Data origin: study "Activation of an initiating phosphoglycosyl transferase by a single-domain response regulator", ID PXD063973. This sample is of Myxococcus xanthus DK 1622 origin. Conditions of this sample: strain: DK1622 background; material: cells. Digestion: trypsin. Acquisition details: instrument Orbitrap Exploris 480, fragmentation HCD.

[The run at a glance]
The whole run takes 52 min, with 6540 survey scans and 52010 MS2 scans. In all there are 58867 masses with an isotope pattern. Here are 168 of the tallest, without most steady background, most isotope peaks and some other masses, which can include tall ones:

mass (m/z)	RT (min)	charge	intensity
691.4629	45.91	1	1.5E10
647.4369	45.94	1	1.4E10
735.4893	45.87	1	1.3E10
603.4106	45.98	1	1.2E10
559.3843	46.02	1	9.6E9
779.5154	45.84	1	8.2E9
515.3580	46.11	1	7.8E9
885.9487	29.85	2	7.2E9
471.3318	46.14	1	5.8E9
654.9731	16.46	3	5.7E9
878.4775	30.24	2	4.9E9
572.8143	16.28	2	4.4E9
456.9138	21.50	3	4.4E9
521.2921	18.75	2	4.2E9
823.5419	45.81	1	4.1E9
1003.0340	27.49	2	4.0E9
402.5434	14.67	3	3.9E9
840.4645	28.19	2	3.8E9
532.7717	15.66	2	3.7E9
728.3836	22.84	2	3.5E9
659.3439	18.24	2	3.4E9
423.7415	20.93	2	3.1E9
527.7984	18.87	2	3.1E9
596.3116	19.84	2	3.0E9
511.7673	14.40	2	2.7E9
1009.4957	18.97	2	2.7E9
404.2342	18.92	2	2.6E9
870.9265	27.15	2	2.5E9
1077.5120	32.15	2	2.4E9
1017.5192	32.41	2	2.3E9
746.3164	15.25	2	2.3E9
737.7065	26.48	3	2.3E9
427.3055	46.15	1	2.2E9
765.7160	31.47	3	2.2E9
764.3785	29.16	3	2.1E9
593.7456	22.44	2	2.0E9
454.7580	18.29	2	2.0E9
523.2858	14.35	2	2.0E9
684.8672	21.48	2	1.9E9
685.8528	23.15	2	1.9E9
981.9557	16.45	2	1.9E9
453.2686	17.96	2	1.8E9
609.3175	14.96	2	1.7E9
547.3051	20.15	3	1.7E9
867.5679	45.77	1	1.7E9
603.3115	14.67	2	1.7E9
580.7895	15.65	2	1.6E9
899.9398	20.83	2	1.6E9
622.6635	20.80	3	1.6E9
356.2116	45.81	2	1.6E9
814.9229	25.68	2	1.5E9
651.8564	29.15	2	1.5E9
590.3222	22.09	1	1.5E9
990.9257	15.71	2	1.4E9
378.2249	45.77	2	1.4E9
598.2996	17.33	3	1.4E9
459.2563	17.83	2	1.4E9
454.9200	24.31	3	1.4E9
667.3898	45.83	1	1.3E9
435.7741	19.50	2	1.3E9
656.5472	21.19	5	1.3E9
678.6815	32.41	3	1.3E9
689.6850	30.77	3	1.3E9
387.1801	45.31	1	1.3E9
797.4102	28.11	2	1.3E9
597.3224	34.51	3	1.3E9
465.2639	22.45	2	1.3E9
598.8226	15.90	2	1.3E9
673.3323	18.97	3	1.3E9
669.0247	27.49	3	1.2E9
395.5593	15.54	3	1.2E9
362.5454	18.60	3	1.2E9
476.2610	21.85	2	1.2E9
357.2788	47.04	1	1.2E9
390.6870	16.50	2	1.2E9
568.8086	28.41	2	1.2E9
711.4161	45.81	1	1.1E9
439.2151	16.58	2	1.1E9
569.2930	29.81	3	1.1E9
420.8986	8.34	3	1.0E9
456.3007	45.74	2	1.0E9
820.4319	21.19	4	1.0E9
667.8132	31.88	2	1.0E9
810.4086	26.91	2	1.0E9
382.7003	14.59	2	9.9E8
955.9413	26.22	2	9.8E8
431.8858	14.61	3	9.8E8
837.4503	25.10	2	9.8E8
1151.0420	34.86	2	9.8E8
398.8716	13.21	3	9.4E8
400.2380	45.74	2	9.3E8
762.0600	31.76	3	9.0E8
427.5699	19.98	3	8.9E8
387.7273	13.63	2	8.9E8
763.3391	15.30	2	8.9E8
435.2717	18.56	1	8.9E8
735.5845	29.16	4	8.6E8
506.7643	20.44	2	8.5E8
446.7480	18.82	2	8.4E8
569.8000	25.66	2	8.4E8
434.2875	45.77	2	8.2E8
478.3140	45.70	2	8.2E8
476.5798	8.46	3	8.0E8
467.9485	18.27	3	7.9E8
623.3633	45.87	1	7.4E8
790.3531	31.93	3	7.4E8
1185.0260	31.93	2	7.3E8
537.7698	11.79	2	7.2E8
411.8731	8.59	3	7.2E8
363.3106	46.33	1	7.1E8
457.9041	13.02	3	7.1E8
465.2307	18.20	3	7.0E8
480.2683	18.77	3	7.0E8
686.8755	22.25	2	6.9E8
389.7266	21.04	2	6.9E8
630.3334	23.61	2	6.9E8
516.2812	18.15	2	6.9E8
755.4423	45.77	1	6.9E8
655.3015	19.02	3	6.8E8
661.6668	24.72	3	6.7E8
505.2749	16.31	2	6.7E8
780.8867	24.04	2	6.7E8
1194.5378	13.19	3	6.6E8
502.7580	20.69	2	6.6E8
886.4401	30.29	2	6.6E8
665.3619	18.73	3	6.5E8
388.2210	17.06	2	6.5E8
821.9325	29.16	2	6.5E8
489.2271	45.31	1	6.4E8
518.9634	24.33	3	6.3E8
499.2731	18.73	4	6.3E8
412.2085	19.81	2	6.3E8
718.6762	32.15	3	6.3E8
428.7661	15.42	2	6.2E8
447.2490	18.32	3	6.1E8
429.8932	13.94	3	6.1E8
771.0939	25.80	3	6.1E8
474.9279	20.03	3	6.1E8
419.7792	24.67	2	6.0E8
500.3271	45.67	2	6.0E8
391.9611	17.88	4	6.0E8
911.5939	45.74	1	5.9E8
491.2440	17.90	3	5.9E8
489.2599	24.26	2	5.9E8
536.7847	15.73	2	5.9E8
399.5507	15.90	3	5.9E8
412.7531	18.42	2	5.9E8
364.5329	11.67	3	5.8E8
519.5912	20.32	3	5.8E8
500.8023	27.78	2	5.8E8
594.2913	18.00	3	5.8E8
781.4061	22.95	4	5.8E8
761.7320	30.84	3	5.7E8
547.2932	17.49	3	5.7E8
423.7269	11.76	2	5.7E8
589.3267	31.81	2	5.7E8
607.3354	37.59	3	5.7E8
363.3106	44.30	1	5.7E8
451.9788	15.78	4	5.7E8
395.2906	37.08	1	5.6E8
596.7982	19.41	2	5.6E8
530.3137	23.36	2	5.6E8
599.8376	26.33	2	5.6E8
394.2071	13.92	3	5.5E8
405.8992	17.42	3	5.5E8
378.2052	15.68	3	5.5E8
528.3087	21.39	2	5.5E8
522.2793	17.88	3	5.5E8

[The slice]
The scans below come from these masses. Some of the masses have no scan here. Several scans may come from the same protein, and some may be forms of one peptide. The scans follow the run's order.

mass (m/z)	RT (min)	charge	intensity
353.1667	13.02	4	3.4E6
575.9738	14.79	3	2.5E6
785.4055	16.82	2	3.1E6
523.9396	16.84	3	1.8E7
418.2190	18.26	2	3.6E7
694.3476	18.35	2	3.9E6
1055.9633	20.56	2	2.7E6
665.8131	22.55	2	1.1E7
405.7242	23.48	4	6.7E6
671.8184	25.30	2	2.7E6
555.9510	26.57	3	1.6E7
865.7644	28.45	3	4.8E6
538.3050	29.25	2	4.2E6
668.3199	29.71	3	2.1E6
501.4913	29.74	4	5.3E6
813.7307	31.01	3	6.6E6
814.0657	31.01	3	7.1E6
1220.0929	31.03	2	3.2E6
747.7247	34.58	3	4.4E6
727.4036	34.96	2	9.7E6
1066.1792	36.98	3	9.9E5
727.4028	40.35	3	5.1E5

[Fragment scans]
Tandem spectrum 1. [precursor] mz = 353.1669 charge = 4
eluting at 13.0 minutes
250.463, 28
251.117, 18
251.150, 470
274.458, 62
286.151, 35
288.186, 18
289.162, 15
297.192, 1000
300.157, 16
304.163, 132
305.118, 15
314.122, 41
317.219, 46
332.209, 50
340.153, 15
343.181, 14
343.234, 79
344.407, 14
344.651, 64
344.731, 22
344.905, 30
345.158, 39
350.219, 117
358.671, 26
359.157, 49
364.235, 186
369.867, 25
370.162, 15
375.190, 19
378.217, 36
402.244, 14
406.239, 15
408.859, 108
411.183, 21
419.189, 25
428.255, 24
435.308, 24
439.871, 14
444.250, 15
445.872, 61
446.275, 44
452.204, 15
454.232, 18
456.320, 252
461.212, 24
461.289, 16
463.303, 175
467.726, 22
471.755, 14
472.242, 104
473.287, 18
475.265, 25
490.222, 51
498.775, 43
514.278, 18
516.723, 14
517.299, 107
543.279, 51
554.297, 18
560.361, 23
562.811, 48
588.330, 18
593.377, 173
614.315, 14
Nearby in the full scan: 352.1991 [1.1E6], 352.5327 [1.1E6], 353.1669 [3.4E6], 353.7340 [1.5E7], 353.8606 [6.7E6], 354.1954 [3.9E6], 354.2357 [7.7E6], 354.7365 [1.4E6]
Ions assigned: none made
Leading candidate: unknown
Part of the spectrum fits: KDDLAAEVAK [z=3] - 317.219 [y3], 359.157 [b3], 472.242 [b4], 517.299 [y5], 543.279 [b5], 614.315 [b6]

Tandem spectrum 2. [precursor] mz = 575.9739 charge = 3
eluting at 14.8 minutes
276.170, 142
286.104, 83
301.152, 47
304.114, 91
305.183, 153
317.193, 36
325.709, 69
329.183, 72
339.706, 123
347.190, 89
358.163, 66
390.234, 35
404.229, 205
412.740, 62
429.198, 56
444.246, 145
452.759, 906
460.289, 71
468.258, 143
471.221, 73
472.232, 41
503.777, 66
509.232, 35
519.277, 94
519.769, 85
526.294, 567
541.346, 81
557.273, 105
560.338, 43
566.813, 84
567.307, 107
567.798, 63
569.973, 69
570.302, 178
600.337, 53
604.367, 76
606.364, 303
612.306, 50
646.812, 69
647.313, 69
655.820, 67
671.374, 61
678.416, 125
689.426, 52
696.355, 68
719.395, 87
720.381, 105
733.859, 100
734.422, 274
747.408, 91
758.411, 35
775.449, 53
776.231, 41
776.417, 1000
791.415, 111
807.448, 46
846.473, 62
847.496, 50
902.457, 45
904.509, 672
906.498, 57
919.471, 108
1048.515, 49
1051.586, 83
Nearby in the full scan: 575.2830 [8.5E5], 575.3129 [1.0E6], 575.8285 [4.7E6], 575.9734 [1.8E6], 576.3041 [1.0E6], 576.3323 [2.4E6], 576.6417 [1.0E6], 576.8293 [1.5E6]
Ions assigned: 560.338 [y6], 720.381 [y7], 791.415 [y8], 919.471 [y9], 1048.515 [y10], 541.346 [b5], 678.416 [b6], 339.706 [b6^2+], 807.448 [b7], 404.229 [b7^2+], 468.258 [b8^2+], 503.777 [b9^2+], 612.306 [b11^2+], 655.820 [b12^2+], 733.859 [b14^2+], 902.457 [y9-NH3], 646.812 [b12-H2O^2+], 647.313 [b12-NH3^2+], 696.355 [b13-H2O^2+], 569.973 [prec-H2O^3+], 570.302 [prec-NH3^3+], 301.152 [internal GSVG]
Leading candidate: RLGITHEQAC(+57.02)GSVGLK, 99%
From: 3'(2'),5-bisphosphonucleoside 3'(2')-phosphohydrolase (MXAN_2369, Q1D9T4)
Probable second peptide in the scan: VFKGDSLVASK [z=2] - 305.183 [y3], 604.367 [y6], 719.395 [y7], 747.408 [b7], 776.417 [y8], 846.473 [b8], 904.509 [y9], 1051.586 [y10]

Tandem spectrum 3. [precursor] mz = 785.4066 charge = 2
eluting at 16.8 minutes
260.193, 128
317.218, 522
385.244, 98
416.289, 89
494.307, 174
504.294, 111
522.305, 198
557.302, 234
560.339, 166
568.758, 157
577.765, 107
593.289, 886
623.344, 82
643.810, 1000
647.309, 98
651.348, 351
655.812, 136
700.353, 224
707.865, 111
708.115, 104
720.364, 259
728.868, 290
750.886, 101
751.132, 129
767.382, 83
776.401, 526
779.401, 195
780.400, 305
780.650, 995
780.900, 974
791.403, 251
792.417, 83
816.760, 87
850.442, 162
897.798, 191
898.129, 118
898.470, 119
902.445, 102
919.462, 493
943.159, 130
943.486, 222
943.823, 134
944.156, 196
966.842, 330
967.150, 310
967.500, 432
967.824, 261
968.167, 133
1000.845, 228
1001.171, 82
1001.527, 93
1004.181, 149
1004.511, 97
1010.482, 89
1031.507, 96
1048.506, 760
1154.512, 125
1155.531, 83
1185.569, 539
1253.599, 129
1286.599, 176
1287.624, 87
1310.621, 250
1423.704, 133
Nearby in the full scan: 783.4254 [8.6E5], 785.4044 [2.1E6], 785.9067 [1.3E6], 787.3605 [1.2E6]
Relative to scan 2, this peptide measures about 156.10 Da lighter. Shared peaks include scan 2's y6, y7, y8, y9 and y10. Shifted by that mass, divided by the ion's charge: that scan's b5 to 385.244 (b4 here), b6 to 522.305 (b5 here), b7 to 651.348 (b6 here), b12^2+ to 577.765 (b11^2+ here), b14^2+ to 655.812 (b13^2+ here).
Ions assigned: 260.193 [y2], 317.218 [y3], 416.289 [y4], 560.339 [y6], 720.364 [y7], 791.403 [y8], 919.462 [y9], 1048.506 [y10], 1185.569 [y11], 593.289 [y11^2+], 1286.599 [y12], 643.810 [y12^2+], 700.353 [y13^2+], 728.868 [y14^2+], 385.244 [b4], 522.305 [b5], 651.348 [b6], 779.401 [b7], 850.442 [b8], 1010.482 [b9], 1154.512 [b11], 577.765 [b11^2+], 1253.599 [b12], 1310.621 [b13], 655.812 [b13^2+], 1423.704 [b14], 902.445 [y9-NH3], 504.294 [b5-H2O], 568.758 [b11-H2O^2+], 647.309 [b13-NH3^2+], 494.307 [a5], 776.401 [prec-H2O^2+]
Leading candidate: LGITHEQAC(+57.02)GSVGLK, 99%
From: 3'(2'),5-bisphosphonucleoside 3'(2')-phosphohydrolase (MXAN_2369, Q1D9T4)

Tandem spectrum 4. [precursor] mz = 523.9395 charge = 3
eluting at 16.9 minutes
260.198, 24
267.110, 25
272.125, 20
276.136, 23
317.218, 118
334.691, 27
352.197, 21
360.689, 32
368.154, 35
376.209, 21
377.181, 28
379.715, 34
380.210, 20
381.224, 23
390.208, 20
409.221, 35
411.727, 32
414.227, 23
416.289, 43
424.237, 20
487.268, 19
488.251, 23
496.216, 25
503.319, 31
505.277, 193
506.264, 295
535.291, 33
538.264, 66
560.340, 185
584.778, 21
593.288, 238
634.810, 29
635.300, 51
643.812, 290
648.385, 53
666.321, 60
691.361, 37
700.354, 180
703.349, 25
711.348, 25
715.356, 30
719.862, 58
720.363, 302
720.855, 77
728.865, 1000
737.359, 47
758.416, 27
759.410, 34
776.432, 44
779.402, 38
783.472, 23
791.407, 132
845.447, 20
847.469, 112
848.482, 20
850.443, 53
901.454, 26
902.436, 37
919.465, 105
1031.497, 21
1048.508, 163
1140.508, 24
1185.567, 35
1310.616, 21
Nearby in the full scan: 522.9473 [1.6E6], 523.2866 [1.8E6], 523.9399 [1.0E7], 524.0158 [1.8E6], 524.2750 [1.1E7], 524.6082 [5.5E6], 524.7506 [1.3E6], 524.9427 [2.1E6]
The same neutral mass as scan 3, in a different charge state and at about the same time. Recurring here: scan 3's y8, y9, y10, y11, y11^2+, y12^2+, y13^2+ and y14^2+.
Ions assigned: 260.198 [y2], 317.218 [y3], 416.289 [y4], 503.319 [y5], 560.340 [y6], 360.689 [y7^2+], 791.407 [y8], 919.465 [y9], 1048.508 [y10], 1185.567 [y11], 593.288 [y11^2+], 643.812 [y12^2+], 700.354 [y13^2+], 728.865 [y14^2+], 779.402 [b7], 390.208 [b7^2+], 850.443 [b8], 1310.616 [b13], 703.349 [y7-NH3], 901.454 [y9-H2O], 902.436 [y9-NH3], 584.778 [y11-NH3^2+], 634.810 [y12-H2O^2+], 635.300 [y12-NH3^2+], 719.862 [y14-H2O^2+], 267.110 [internal HE], 352.197 [internal ITH], 368.154 [internal THE], 409.221 [internal GITH], 496.216 [internal THEQ]
Leading candidate: LGITHEQAC(+57.02)GSVGLK, 99%
From: 3'(2'),5-bisphosphonucleoside 3'(2')-phosphohydrolase (MXAN_2369, Q1D9T4)
Probable second peptide in the scan: AEAQLM(+15.99)LQK [z=2] - 272.125 [b3], 535.291 [y4], 776.432 [y6], 847.469 [y7]

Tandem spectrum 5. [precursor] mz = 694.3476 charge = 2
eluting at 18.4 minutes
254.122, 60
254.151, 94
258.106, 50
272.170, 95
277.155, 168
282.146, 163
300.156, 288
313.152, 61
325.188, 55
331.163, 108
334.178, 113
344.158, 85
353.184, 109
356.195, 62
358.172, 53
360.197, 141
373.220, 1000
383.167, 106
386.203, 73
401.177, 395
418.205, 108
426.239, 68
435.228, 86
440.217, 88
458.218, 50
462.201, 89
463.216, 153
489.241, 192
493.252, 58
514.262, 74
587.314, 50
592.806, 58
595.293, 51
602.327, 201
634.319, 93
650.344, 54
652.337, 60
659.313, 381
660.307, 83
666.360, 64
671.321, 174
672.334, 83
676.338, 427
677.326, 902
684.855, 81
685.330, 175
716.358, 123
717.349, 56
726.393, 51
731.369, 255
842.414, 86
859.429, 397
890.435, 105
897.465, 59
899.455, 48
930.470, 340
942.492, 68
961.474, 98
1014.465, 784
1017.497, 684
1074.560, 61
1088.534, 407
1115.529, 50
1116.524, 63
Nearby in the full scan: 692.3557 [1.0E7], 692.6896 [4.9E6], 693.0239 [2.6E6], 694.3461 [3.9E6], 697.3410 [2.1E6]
Ions assigned: 360.197 [y3], 489.241 [y4], 602.327 [y5], 731.369 [y6], 859.429 [y7], 930.470 [y8], 1017.497 [y9], 1088.534 [y10], 300.156 [b3], 899.455 [b9], 282.146 [b3-H2O], 353.184 [b4-H2O], 440.217 [b5-H2O], 358.172 [internal ASAQ]
Leading candidate: EGLASAQELEQGR, 99%
From: Efflux transporter, HAE1 family, MFP subunit (MXAN_5031, Q1D2D7)

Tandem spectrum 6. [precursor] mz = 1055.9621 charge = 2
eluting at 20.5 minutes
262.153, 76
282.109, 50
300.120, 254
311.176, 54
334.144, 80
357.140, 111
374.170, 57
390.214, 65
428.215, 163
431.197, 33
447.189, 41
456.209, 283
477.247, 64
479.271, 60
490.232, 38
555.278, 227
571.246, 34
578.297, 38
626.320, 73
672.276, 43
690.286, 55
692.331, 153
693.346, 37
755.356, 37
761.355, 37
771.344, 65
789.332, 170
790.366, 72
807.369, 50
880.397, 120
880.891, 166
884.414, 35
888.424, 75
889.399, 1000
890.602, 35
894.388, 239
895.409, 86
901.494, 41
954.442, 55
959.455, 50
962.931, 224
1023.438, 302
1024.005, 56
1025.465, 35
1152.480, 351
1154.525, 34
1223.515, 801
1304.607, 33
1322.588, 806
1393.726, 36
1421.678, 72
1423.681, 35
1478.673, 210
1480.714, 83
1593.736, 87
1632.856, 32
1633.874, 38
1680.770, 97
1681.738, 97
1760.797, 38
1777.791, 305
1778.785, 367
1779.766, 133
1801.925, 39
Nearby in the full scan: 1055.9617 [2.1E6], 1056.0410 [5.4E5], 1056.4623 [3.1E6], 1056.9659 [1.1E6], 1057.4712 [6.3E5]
Ions assigned: 262.153 [y2], 390.214 [y4], 477.247 [y5], 578.297 [y6], 692.331 [y7], 807.369 [y8], 894.388 [y9], 1023.438 [y10], 1152.480 [y11], 1223.515 [y12], 1322.588 [y13], 1421.678 [y14], 1478.673 [y15], 1593.736 [y16], 1680.770 [y17], 1777.791 [y18], 889.399 [y18^2+], 962.931 [y19^2+], 334.144 [b3], 431.197 [b4], 690.286 [b7], 789.332 [b8], 888.424 [b9], 959.455 [b10], 1760.797 [y18-NH3], 880.397 [y18-H2O^2+], 880.891 [y18-NH3^2+], 672.276 [b7-H2O], 771.344 [b8-H2O], 761.355 [a8], 282.109 [internal PSD-H2O], 300.120 [internal PSD], 357.140 [internal PSDG], 447.189 [internal FPSD], 456.209 [internal PSDGV], 555.278 [internal PSDGVV], 1778.785 [y18 M+1]
Leading candidate: DAFPSDGVVAEESDNTSGASR, 99%
From: 3'(2'),5-bisphosphonucleoside 3'(2')-phosphohydrolase (MXAN_2369, Q1D9T4)

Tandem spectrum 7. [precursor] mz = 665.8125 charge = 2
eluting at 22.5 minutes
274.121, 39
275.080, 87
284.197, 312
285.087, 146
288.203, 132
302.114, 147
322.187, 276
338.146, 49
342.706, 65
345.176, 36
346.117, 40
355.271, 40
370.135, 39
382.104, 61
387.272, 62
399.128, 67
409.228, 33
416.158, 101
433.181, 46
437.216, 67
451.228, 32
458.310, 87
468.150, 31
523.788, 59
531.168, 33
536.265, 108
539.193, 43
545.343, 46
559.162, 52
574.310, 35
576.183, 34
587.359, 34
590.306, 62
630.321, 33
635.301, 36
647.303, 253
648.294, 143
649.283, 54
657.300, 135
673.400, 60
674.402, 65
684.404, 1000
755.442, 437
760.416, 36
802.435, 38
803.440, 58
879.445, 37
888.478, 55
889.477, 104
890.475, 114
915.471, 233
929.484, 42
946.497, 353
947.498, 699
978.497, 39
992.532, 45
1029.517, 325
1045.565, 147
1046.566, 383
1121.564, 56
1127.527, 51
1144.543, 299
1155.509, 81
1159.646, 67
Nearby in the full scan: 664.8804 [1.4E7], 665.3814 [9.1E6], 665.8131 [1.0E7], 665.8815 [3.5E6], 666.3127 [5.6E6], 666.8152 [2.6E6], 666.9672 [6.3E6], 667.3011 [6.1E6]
Ions assigned: 288.203 [y2], 387.272 [y3], 458.310 [y4], 684.404 [y6], 342.706 [y6^2+], 755.442 [y7], 915.471 [y8], 1029.517 [y9], 1144.543 [y10], 302.114 [b2], 416.158 [b3], 576.183 [b4], 399.128 [b3-NH3], 559.162 [b4-NH3], 274.121 [a2], 657.300 [prec-NH3^2+], 275.080 [internal NC(+57.02)], 346.117 [internal NC(+57.02)A]
Leading candidate: WDNC(+57.02)APEAVLR, 99%
From: 3'(2'),5-bisphosphonucleoside 3'(2')-phosphohydrolase (MXAN_2369, Q1D9T4)
Probable second peptide in the scan: VAIVGSEQASVLR [z=2] - 284.197 [b3], 545.343 [y5], 673.400 [y6], 889.477 [y8], 946.497 [y9], 1045.565 [y10]

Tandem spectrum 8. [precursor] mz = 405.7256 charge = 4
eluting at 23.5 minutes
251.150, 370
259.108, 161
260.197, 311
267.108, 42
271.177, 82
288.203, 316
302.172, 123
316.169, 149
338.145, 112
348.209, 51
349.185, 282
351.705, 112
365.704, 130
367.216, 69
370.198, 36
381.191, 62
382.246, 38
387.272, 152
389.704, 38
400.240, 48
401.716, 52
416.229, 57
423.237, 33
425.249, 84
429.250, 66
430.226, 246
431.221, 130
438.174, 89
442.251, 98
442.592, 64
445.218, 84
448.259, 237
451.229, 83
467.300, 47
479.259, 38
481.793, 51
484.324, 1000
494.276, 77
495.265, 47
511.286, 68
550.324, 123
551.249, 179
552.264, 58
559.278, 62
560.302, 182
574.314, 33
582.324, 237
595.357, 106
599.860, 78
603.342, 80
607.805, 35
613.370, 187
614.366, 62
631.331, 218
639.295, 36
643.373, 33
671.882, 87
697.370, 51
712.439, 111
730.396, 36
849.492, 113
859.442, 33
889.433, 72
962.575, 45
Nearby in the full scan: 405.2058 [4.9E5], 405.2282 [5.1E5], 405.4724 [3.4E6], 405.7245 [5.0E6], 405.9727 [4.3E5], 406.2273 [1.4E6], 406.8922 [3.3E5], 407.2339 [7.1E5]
Ions assigned: 288.203 [y2], 387.272 [y3], 484.324 [y4], 613.370 [y5], 712.439 [y6], 849.492 [y7], 425.249 [y7^2+], 962.575 [y8], 481.793 [y8^2+], 550.324 [y9^2+], 367.216 [y9^3+], 599.860 [y10^2+], 400.240 [y10^3+], 643.373 [y11^2+], 429.250 [y11^3+], 671.882 [y12^2+], 448.259 [y12^3+], 271.177 [y2-NH3], 467.300 [y4-NH3], 595.357 [y5-H2O], 348.209 [y6-NH3^2+], 259.108 [b2-H2O], 639.295 [b6-H2O], 889.433 [b8-H2O], 445.218 [b8-H2O^2+], 559.278 [b10-H2O^2+], 607.805 [b11-H2O^2+], 251.150 [internal HL], 381.191 [internal GSVH], 479.259 [internal LHVE]
Leading candidate: EFGSVHLHVEPVIR selected as M+1, 99%
From: Uncharacterized protein (MXAN_5288, Q1D1N3)

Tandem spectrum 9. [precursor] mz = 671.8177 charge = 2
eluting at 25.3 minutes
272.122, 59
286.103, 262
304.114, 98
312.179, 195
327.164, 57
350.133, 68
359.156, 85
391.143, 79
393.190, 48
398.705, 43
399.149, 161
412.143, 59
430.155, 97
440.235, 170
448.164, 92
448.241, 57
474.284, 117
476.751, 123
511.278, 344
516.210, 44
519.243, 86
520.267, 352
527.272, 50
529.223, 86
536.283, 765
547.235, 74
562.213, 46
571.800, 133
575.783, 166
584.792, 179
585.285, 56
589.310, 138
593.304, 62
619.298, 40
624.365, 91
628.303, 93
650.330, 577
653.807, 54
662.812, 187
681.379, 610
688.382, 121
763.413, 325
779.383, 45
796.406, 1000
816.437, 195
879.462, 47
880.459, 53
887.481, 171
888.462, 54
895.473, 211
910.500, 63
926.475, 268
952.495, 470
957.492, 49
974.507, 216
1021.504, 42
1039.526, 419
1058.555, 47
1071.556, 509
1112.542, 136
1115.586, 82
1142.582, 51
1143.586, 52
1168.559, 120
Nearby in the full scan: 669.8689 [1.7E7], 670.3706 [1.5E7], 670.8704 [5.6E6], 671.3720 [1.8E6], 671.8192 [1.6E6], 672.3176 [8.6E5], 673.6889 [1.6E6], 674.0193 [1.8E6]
Ions assigned: 393.190 [y3], 593.304 [y5], 650.330 [y6], 763.413 [y7], 926.475 [y8], 1112.542 [y10], 399.149 [b4-H2O], 562.213 [b5-H2O], 662.812 [prec-H2O^2+]
Leading candidate: ETGEYLGSLMSR, 99%
From: Efflux transporter, HAE1 family, MFP subunit (MXAN_5031, Q1D2D7)
Probable second peptide in the scan: EAAPSAQVDWLR [z=2] - 272.122 [b3], 474.284 [y3], 589.310 [y4], 688.382 [y5], 816.437 [y6], 974.507 [y8], 1071.556 [y9], 1168.559 [b11]

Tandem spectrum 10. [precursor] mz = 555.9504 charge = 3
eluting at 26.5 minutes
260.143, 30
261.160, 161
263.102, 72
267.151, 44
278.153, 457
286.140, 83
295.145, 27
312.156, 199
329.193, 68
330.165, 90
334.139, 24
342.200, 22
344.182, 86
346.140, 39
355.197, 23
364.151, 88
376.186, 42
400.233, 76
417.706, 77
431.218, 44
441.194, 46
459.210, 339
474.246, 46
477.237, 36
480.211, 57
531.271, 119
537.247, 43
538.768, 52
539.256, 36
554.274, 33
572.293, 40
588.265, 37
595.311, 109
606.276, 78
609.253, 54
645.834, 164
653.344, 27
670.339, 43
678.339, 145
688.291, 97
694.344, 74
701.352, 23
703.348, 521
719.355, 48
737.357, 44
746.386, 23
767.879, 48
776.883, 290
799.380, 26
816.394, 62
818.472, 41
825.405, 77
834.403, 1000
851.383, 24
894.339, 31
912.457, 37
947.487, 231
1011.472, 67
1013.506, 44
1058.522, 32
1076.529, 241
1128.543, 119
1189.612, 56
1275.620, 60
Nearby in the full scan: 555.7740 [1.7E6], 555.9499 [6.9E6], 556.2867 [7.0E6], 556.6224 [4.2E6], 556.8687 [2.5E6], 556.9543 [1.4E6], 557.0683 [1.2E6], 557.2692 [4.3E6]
Ions assigned: 278.153 [y2], 480.211 [y4], 609.253 [y5], 737.357 [y6], 834.403 [y7], 417.706 [y7^2+], 947.487 [y8], 474.246 [y8^2+], 1076.529 [y9], 538.768 [y9^2+], 1189.612 [y10], 595.311 [y10^2+], 645.834 [y11^2+], 703.348 [y12^2+], 776.883 [y13^2+], 261.160 [b2], 376.186 [b3], 477.237 [b4], 719.355 [b6], 260.143 [y2-H2O], 816.394 [y7-H2O], 1058.522 [y9-H2O], 694.344 [y12-H2O^2+], 767.879 [y13-H2O^2+], 701.352 [b6-H2O], 263.102 [internal FD], 312.156 [internal DTL-H2O], 330.165 [internal DTL], 344.182 [internal TLE], 346.140 [internal FDT-H2O], 355.197 [internal PKE], 364.151 [internal FDT], 459.210 [internal DTLE]
Leading candidate: LFDTLEIPKESDMK, 99%
From: Uncharacterized protein (MXAN_5288, Q1D1N3)
Probable second peptide in the scan: VGEFFMAPGR [z=2] - 286.140 [b3], 329.193 [y3], 400.233 [y4], 531.271 [y5], 678.339 [y6], 825.405 [y7], 1011.472 [y9]

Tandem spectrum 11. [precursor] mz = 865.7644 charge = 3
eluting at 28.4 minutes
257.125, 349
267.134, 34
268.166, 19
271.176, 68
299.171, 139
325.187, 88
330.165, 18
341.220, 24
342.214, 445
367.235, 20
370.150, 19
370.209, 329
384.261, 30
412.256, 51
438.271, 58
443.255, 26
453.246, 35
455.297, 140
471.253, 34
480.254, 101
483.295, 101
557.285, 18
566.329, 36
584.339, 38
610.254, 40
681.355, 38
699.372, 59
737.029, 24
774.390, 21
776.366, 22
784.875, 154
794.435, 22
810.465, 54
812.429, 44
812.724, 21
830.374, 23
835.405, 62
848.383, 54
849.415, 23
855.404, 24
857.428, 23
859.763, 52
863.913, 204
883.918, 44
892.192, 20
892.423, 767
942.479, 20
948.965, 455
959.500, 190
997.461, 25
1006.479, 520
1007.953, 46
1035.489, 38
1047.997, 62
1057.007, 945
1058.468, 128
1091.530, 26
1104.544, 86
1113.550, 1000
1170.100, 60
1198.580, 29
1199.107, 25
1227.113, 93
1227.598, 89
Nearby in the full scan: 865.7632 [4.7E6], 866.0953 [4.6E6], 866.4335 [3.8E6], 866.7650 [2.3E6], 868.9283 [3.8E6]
Ions assigned: 959.500 [y8], 480.254 [y8^2+], 784.875 [y13^2+], 835.405 [y14^2+], 863.913 [y15^2+], 892.423 [y16^2+], 948.965 [y17^2+], 1006.479 [y18^2+], 1057.007 [y19^2+], 1113.550 [y20^2+], 1170.100 [y21^2+], 1198.580 [y22^2+], 1227.113 [y23^2+], 257.125 [b4], 370.209 [b5], 483.295 [b6], 584.339 [b7], 699.372 [b8], 942.479 [y8-NH3], 471.253 [y8-H2O^2+], 776.366 [y13-NH3^2+], 855.404 [y15-NH3^2+], 883.918 [y16-NH3^2+], 997.461 [y18-H2O^2+], 1047.997 [y19-H2O^2+], 1104.544 [y20-H2O^2+], 566.329 [b7-H2O], 681.355 [b8-H2O], 794.435 [b9-H2O], 342.214 [a5], 455.297 [a6], 859.763 [prec-H2O^3+], 299.171 [internal AGGI], 330.165 [internal LTD], 341.220 [internal GGIL], 610.254 [internal PYAYD]
Leading candidate: AAGGILTDLGGTPYAYDGSELQNRR, 99%
From: 3'(2'),5-bisphosphonucleoside 3'(2')-phosphohydrolase (MXAN_2369, Q1D9T4)

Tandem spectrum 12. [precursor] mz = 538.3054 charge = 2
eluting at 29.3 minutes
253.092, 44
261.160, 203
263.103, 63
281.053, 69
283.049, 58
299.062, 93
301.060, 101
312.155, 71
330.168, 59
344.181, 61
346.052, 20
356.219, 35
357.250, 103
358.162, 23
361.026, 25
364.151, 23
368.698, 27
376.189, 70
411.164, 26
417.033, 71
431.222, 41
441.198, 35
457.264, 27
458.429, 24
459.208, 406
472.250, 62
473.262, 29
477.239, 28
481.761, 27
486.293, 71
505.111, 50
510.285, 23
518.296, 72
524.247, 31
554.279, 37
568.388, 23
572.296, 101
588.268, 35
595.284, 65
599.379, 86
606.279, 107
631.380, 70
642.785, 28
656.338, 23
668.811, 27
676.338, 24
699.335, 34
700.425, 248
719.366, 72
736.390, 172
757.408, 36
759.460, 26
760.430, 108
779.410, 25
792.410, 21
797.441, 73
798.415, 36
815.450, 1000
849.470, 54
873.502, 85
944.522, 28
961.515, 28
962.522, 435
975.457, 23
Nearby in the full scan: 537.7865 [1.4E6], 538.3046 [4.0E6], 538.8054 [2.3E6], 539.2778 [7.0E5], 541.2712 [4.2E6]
Against scan 10, the neutral mass is about 590.23 Da lighter. Shared peaks include that scan's b2, b3, b4 and b6. Moved by the same mass, divided by the ion's charge: scan 10's y8 to 357.250 (y3 here), y9 to 486.293 (y4 here), y10 to 599.379 (y5 here), y13^2+ to 481.761 (y8^2+ here).
Ions assigned: 357.250 [y3], 486.293 [y4], 599.379 [y5], 700.425 [y6], 815.450 [y7], 962.522 [y8], 481.761 [y8^2+], 261.160 [b2], 376.189 [b3], 477.239 [b4], 719.366 [b6], 797.441 [y7-H2O], 798.415 [y7-NH3], 944.522 [y8-H2O], 263.103 [internal FD], 312.155 [internal DTL-H2O], 330.168 [internal DTL], 344.181 [internal TLE], 356.219 [internal LEI], 364.151 [internal FDT], 457.264 [internal TLEI], 459.208 [internal DTLE]
Leading candidate: LFDTLEIPK, 99%
From: Uncharacterized protein (MXAN_5288, Q1D1N3)

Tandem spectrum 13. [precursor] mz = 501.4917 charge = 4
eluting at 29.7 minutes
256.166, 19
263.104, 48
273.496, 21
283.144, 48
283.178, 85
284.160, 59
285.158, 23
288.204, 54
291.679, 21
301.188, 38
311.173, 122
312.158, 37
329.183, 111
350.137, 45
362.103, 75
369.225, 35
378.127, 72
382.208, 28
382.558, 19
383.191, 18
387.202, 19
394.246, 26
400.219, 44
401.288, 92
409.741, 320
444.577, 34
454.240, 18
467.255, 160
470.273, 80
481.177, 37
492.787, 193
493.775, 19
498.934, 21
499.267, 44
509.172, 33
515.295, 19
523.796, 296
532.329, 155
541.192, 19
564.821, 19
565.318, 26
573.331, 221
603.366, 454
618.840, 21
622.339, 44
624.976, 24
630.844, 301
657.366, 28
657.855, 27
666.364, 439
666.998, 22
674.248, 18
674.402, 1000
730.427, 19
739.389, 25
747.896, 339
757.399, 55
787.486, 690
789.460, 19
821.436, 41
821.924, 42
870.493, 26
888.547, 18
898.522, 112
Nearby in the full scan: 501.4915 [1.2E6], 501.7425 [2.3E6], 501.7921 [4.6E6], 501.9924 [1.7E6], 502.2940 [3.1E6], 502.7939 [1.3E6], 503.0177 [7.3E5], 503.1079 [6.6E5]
Ions assigned: 369.225 [y3], 291.679 [y5^2+], 409.741 [y7^2+], 273.496 [y7^3+], 467.255 [y8^2+], 523.796 [y9^2+], 573.331 [y10^2+], 382.558 [y10^3+], 630.844 [y11^2+], 666.364 [y12^2+], 444.577 [y12^3+], 747.896 [y13^2+], 498.934 [y13^3+], 821.436 [y14^2+], 362.103 [b3], 509.172 [b4], 565.318 [y5-NH3], 564.821 [y10-NH3^2+], 622.339 [y11-NH3^2+], 657.366 [y12-H2O^2+], 657.855 [y12-NH3^2+], 739.389 [y13-NH3^2+], 481.177 [a4], 350.137 [internal YAD], 541.192 [internal DDFY]
Leading candidate: MDDFYADVLDHVGRPPR, 99%
From: Uncharacterized protein (MXAN_5288, Q1D1N3)
Probable second peptide in the scan: NTLAAMLIR [z=2] - 288.204 [y2], 329.183 [b3], 400.219 [b4], 401.288 [y3], 532.329 [y4], 603.366 [y5], 674.402 [y6], 787.486 [y7]

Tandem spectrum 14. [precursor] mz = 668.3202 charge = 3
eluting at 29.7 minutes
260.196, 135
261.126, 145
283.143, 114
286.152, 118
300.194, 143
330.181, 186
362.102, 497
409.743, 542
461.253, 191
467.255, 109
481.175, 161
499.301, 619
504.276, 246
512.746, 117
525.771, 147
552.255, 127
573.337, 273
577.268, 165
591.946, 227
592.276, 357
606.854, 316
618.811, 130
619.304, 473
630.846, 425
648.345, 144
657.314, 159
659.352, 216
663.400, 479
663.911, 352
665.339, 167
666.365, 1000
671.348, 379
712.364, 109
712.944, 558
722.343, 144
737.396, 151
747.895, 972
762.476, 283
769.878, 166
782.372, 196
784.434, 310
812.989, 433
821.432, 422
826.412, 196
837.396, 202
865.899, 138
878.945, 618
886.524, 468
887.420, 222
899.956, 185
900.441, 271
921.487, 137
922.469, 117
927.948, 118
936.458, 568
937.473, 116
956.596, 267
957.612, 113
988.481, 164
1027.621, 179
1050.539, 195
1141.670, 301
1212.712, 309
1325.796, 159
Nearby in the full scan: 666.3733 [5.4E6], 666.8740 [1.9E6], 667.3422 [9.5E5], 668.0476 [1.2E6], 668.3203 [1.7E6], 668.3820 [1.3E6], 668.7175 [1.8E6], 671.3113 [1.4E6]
Same neutral mass as scan 13, in a different charge state and at about the same time. Recurring here: that scan's b3, y7^2+, y8^2+, y10^2+, y11^2+, y12^2+, y13^2+ and y14^2+.
Ions assigned: 409.743 [y7^2+], 467.255 [y8^2+], 573.337 [y10^2+], 630.846 [y11^2+], 666.365 [y12^2+], 747.895 [y13^2+], 821.432 [y14^2+], 878.945 [y15^2+], 936.458 [y16^2+], 362.102 [b3], 927.948 [y16-NH3^2+]
Leading candidate: MDDFYADVLDHVGRPPR, 99%
From: Uncharacterized protein (MXAN_5288, Q1D1N3)
Probable second peptide in the scan: TEFTVVLANAGANKINVIK [z=3] - 260.196 [y2], 956.596 [y9], 1141.670 [y11], 1212.712 [y12], 1325.796 [y13]

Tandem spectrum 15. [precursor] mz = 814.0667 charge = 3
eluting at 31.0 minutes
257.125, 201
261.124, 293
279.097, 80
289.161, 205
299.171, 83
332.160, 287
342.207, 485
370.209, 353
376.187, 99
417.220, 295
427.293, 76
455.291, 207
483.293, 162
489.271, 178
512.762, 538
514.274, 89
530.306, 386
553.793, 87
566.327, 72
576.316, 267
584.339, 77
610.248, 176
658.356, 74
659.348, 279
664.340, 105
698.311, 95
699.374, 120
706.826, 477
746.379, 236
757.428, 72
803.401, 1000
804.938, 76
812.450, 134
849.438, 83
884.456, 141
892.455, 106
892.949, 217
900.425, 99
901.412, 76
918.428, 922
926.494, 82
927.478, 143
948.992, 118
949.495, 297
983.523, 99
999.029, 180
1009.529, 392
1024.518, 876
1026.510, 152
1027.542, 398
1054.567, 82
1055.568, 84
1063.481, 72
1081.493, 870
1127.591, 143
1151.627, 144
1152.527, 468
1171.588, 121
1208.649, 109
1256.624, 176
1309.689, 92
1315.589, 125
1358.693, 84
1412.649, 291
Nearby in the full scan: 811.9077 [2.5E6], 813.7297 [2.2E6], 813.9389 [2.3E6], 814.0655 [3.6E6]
Ions assigned: 289.161 [y2], 417.220 [y3], 530.306 [y4], 659.348 [y5], 746.379 [y6], 803.401 [y7], 918.428 [y8], 1081.493 [y9], 1152.527 [y10], 1315.589 [y11], 1412.649 [y12], 706.826 [y12^2+], 257.125 [b4], 370.209 [b5], 483.293 [b6], 584.339 [b7], 699.374 [b8], 812.450 [b9], 926.494 [b11], 1027.542 [b12], 1358.693 [b15], 900.425 [y8-H2O], 1063.481 [y9-H2O], 698.311 [y12-NH3^2+], 566.327 [b7-H2O], 1009.529 [b12-H2O], 261.124 [internal PY], 279.097 [internal YD], 299.171 [internal AGGI], 332.160 [internal PYA], 610.248 [internal PYAYD]
Leading candidate: AAGGILTDLGGTPYAYDGSELQNR selected as M+1, 99%
From: 3'(2'),5-bisphosphonucleoside 3'(2')-phosphohydrolase (MXAN_2369, Q1D9T4)

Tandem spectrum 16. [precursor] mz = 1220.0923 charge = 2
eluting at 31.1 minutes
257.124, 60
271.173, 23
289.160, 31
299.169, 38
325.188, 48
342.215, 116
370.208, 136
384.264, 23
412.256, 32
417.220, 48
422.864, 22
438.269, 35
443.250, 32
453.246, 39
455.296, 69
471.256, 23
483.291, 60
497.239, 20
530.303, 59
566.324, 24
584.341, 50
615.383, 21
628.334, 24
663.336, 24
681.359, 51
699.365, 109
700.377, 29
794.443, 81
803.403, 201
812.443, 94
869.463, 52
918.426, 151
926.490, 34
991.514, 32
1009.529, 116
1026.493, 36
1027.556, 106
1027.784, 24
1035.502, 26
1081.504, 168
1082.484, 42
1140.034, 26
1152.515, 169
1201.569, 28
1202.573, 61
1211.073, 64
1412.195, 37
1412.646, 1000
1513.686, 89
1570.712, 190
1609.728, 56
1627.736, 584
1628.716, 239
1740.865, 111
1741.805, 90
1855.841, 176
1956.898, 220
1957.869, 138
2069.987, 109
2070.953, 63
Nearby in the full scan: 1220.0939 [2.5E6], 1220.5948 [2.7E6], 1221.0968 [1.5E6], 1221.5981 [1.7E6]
Against scan 11, the neutral mass is about 156.10 Da lighter. The peaks in common include scan 11's b4, b5, b6, b7 and b8. Moved by the same mass, divided by the ion's charge: scan 11's y8 to 803.403 (y7 here), y20^2+ to 1035.502 (y19^2+ here).
Ions assigned: 289.160 [y2], 417.220 [y3], 530.303 [y4], 803.403 [y7], 918.426 [y8], 1081.504 [y9], 1152.515 [y10], 1412.646 [y12], 1513.686 [y13], 1570.712 [y14], 1627.736 [y15], 1855.841 [y17], 1956.898 [y18], 2069.987 [y19], 1035.502 [y19^2+], 257.124 [b4], 370.208 [b5], 483.291 [b6], 584.341 [b7], 699.365 [b8], 812.443 [b9], 869.463 [b10], 926.490 [b11], 1027.556 [b12], 1609.728 [y15-H2O], 1026.493 [y19-H2O^2+], 1140.034 [y22-H2O^2+], 566.324 [b7-H2O], 681.359 [b8-H2O], 794.443 [b9-H2O], 1009.529 [b12-H2O], 342.215 [a5], 455.296 [a6], 1211.073 [prec-H2O^2+], 299.169 [internal AGGI], 443.250 [internal ILTD]
Leading candidate: AAGGILTDLGGTPYAYDGSELQNR, 99%
From: 3'(2'),5-bisphosphonucleoside 3'(2')-phosphohydrolase (MXAN_2369, Q1D9T4)

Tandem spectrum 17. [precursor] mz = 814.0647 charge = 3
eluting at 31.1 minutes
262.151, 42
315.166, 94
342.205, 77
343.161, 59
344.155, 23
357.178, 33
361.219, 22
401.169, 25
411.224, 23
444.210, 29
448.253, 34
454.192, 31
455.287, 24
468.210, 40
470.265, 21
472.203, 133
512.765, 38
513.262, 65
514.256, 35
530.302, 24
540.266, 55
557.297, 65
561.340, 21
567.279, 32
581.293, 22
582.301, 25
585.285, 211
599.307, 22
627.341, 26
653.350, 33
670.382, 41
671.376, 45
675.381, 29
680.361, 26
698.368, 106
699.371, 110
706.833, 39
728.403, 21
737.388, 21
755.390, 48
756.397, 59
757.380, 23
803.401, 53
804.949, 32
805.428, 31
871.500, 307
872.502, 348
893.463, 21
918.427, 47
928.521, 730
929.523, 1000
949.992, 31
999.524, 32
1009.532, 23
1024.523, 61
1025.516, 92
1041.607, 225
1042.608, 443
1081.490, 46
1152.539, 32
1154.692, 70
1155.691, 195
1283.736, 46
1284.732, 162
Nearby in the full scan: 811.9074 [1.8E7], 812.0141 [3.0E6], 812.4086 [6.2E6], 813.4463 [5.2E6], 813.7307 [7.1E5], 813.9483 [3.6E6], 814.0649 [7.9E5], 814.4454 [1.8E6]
Ions assigned: 530.302 [y4], 803.401 [y7], 918.427 [y8], 1081.490 [y9], 1152.539 [y10], 706.833 [y12^2+], 699.371 [b8], 1009.532 [b12-H2O], 671.376 [a8]
Leading candidate: AAGGILTDLGGTPYAYDGSELQNR selected as M+1, 85%
From: 3'(2'),5-bisphosphonucleoside 3'(2')-phosphohydrolase (MXAN_2369, Q1D9T4)

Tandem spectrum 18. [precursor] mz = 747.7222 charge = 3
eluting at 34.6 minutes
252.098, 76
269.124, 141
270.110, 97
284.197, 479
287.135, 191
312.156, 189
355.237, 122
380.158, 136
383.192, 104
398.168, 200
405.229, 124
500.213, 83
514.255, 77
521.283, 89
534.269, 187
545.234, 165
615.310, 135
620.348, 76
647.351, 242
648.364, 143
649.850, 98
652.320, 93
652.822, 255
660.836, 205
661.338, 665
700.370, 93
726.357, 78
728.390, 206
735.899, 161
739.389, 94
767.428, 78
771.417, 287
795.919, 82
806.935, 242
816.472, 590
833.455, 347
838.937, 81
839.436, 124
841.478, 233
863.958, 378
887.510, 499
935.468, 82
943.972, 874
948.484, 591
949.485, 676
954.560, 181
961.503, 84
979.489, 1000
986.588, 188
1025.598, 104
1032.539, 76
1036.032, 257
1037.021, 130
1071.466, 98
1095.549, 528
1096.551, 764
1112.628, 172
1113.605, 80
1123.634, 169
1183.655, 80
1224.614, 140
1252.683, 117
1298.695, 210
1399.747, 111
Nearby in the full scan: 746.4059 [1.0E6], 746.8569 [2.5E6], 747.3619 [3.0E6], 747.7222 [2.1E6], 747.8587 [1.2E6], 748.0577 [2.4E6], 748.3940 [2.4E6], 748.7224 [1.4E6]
Ions assigned: 521.283 [y5], 620.348 [y6], 816.472 [y8], 887.510 [y9], 986.588 [y10], 1123.634 [y11], 1252.683 [y12], 1399.747 [y13], 700.370 [y13^2+], 735.899 [y14^2+], 771.417 [y15^2+], 806.935 [y16^2+], 863.958 [y17^2+], 943.972 [y18^2+], 979.489 [y19^2+], 1036.032 [y20^2+], 284.197 [b3], 355.237 [b4], 935.468 [y18-NH3^2+]
Leading candidate: GLLAC(+57.02)NAAAFEHVAPVVAGFAR, 99%
From: 3'(2'),5-bisphosphonucleoside 3'(2')-phosphohydrolase (MXAN_2369, Q1D9T4)
Probable second peptide in the scan: DGPQFDSVLEMVR [z=2] - 270.110 [b3], 398.168 [b4], 405.229 [y3], 534.269 [y4], 545.234 [b5], 647.351 [y5], 833.455 [y7], 948.484 [y8], 1095.549 [y9]

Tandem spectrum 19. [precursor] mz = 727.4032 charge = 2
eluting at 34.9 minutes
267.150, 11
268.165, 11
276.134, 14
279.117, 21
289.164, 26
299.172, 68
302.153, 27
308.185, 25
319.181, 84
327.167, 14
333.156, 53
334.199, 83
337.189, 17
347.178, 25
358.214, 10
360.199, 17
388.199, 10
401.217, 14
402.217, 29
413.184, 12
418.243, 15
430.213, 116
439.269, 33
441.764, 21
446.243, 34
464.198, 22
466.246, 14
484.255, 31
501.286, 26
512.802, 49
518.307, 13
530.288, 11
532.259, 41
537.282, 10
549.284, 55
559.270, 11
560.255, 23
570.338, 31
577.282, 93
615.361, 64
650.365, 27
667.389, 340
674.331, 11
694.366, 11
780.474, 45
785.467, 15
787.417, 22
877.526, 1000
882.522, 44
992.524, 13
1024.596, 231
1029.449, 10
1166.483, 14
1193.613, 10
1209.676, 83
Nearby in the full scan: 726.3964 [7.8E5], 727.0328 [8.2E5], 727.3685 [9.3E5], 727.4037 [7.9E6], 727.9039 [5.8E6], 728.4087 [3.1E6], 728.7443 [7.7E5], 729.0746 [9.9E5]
Ions assigned: 289.164 [y3], 360.199 [y4], 570.338 [y6], 667.389 [y7], 334.199 [y7^2+], 780.474 [y8], 877.526 [y9], 439.269 [y9^2+], 1024.596 [y10], 512.802 [y10^2+], 1209.676 [y12], 302.153 [b3], 430.213 [b4], 577.282 [b5], 674.331 [b6], 787.417 [b7], 650.365 [y7-NH3], 413.184 [b4-NH3], 559.270 [b5-H2O], 560.255 [b5-NH3], 402.217 [a4], 549.284 [a5], 276.134 [internal QF], 299.172 [internal LGQ], 333.156 [internal GQF], 358.214 [internal FPL], 446.243 [internal LGQF]
Leading candidate: MLGQFPLPPLAGGR, 99%
From: Uncharacterized protein (MXAN_5288, Q1D1N3)

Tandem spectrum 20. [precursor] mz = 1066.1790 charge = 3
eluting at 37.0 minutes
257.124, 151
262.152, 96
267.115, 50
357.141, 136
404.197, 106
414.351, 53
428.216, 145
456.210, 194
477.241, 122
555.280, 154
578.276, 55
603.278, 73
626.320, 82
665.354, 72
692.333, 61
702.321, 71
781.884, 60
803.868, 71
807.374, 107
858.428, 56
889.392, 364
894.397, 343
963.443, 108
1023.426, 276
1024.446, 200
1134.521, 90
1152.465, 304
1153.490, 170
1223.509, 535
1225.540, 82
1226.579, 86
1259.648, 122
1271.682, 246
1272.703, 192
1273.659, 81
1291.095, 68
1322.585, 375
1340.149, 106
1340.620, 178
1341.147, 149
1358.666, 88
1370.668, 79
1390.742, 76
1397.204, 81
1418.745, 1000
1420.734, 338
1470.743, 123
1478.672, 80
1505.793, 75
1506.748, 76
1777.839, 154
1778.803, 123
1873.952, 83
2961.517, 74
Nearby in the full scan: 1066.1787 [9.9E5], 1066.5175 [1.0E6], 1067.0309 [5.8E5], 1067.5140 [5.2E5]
Ions assigned: 262.152 [y2], 477.241 [y5], 692.333 [y7], 807.374 [y8], 894.397 [y9], 1023.426 [y10], 1152.465 [y11], 1223.509 [y12], 1322.585 [y13], 1478.672 [y15], 889.392 [y18^2+], 1340.149 [y26^2+], 257.124 [b3], 404.197 [b4], 1271.682 [b12], 1418.745 [b13], 1873.952 [b18], 702.321 [y14-H2O^2+], 1390.742 [a13], 357.141 [internal PSDG], 456.210 [internal PSDGV], 555.280 [internal PSDGVV]
Leading candidate: ANAFIVEALRDAFPSDGVVAEESDNTSGASR selected as M+1, 99%
From: 3'(2'),5-bisphosphonucleoside 3'(2')-phosphohydrolase (MXAN_2369, Q1D9T4)

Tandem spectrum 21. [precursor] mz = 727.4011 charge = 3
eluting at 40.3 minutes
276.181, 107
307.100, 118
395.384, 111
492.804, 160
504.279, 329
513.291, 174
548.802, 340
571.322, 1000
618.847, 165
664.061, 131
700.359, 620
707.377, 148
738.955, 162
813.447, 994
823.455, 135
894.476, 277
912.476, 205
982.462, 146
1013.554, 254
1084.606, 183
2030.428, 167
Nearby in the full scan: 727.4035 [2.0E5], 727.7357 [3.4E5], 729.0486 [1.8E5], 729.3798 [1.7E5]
Ions assigned: 571.322 [y5], 700.359 [y6], 813.447 [y7], 1013.554 [y9], 1084.606 [y10], 912.476 [b9], 894.476 [b9-H2O]
Leading candidate: AALAQQDLTLAASLLEPEVAR, 90%
From: Spermine/spermidine synthase family protein (MXAN_5122, Q1D247)

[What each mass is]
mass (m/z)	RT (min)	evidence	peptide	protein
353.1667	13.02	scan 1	unknown	-
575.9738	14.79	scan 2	RLGITHEQAC(+57.02)GSVGLK	3'(2'),5-bisphosphonucleoside 3'(2')-phosphohydrolase (Q1D9T4)
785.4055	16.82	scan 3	LGITHEQAC(+57.02)GSVGLK	3'(2'),5-bisphosphonucleoside 3'(2')-phosphohydrolase (Q1D9T4)
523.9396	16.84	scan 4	LGITHEQAC(+57.02)GSVGLK	3'(2'),5-bisphosphonucleoside 3'(2')-phosphohydrolase (Q1D9T4)
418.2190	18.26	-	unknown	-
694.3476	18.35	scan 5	EGLASAQELEQGR	Efflux transporter, HAE1 family, MFP subunit (Q1D2D7)
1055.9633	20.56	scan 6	DAFPSDGVVAEESDNTSGASR	3'(2'),5-bisphosphonucleoside 3'(2')-phosphohydrolase (Q1D9T4)
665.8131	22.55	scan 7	WDNC(+57.02)APEAVLR	3'(2'),5-bisphosphonucleoside 3'(2')-phosphohydrolase (Q1D9T4)
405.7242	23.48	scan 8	EFGSVHLHVEPVIR selected as M+1	Uncharacterized protein (Q1D1N3)
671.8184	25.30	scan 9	ETGEYLGSLMSR	Efflux transporter, HAE1 family, MFP subunit (Q1D2D7)
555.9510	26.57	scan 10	LFDTLEIPKESDMK	Uncharacterized protein (Q1D1N3)
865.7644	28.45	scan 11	AAGGILTDLGGTPYAYDGSELQNRR	3'(2'),5-bisphosphonucleoside 3'(2')-phosphohydrolase (Q1D9T4)
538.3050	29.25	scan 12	LFDTLEIPK	Uncharacterized protein (Q1D1N3)
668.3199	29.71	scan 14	MDDFYADVLDHVGRPPR	Uncharacterized protein (Q1D1N3)
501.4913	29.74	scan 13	MDDFYADVLDHVGRPPR	Uncharacterized protein (Q1D1N3)
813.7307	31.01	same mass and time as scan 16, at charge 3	AAGGILTDLGGTPYAYDGSELQNR	3'(2'),5-bisphosphonucleoside 3'(2')-phosphohydrolase (Q1D9T4)
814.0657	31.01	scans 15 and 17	AAGGILTDLGGTPYAYDGSELQNR selected as M+1	3'(2'),5-bisphosphonucleoside 3'(2')-phosphohydrolase (Q1D9T4)
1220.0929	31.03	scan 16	AAGGILTDLGGTPYAYDGSELQNR	3'(2'),5-bisphosphonucleoside 3'(2')-phosphohydrolase (Q1D9T4)
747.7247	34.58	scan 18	GLLAC(+57.02)NAAAFEHVAPVVAGFAR	3'(2'),5-bisphosphonucleoside 3'(2')-phosphohydrolase (Q1D9T4)
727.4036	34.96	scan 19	MLGQFPLPPLAGGR	Uncharacterized protein (Q1D1N3)
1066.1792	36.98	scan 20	ANAFIVEALRDAFPSDGVVAEESDNTSGASR selected as M+1	3'(2'),5-bisphosphonucleoside 3'(2')-phosphohydrolase (Q1D9T4)
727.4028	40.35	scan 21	AALAQQDLTLAASLLEPEVAR	Spermine/spermidine synthase family protein (Q1D247)

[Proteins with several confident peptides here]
- Scans 2, 3, 4, 6, 7, 11, 15, 16, 17, 18 and 20: 8 peptides of 3'(2'),5-bisphosphonucleoside 3'(2')-phosphohydrolase (MXAN_2369, Q1D9T4). These scans cover residues 49-79, 177-192 and 214-271 of its 277 residues.
- Scans 5 and 9: 2 peptides of Efflux transporter, HAE1 family, MFP subunit (MXAN_5031, Q1D2D7). These scans cover residues 40-51 and 123-135 of its 377 residues.
- Scans 8, 10, 12, 13, 14 and 19: 5 peptides of Uncharacterized protein (MXAN_5288, Q1D1N3). These scans cover residues 85-115, 155-168 and 206-219 of its 356 residues.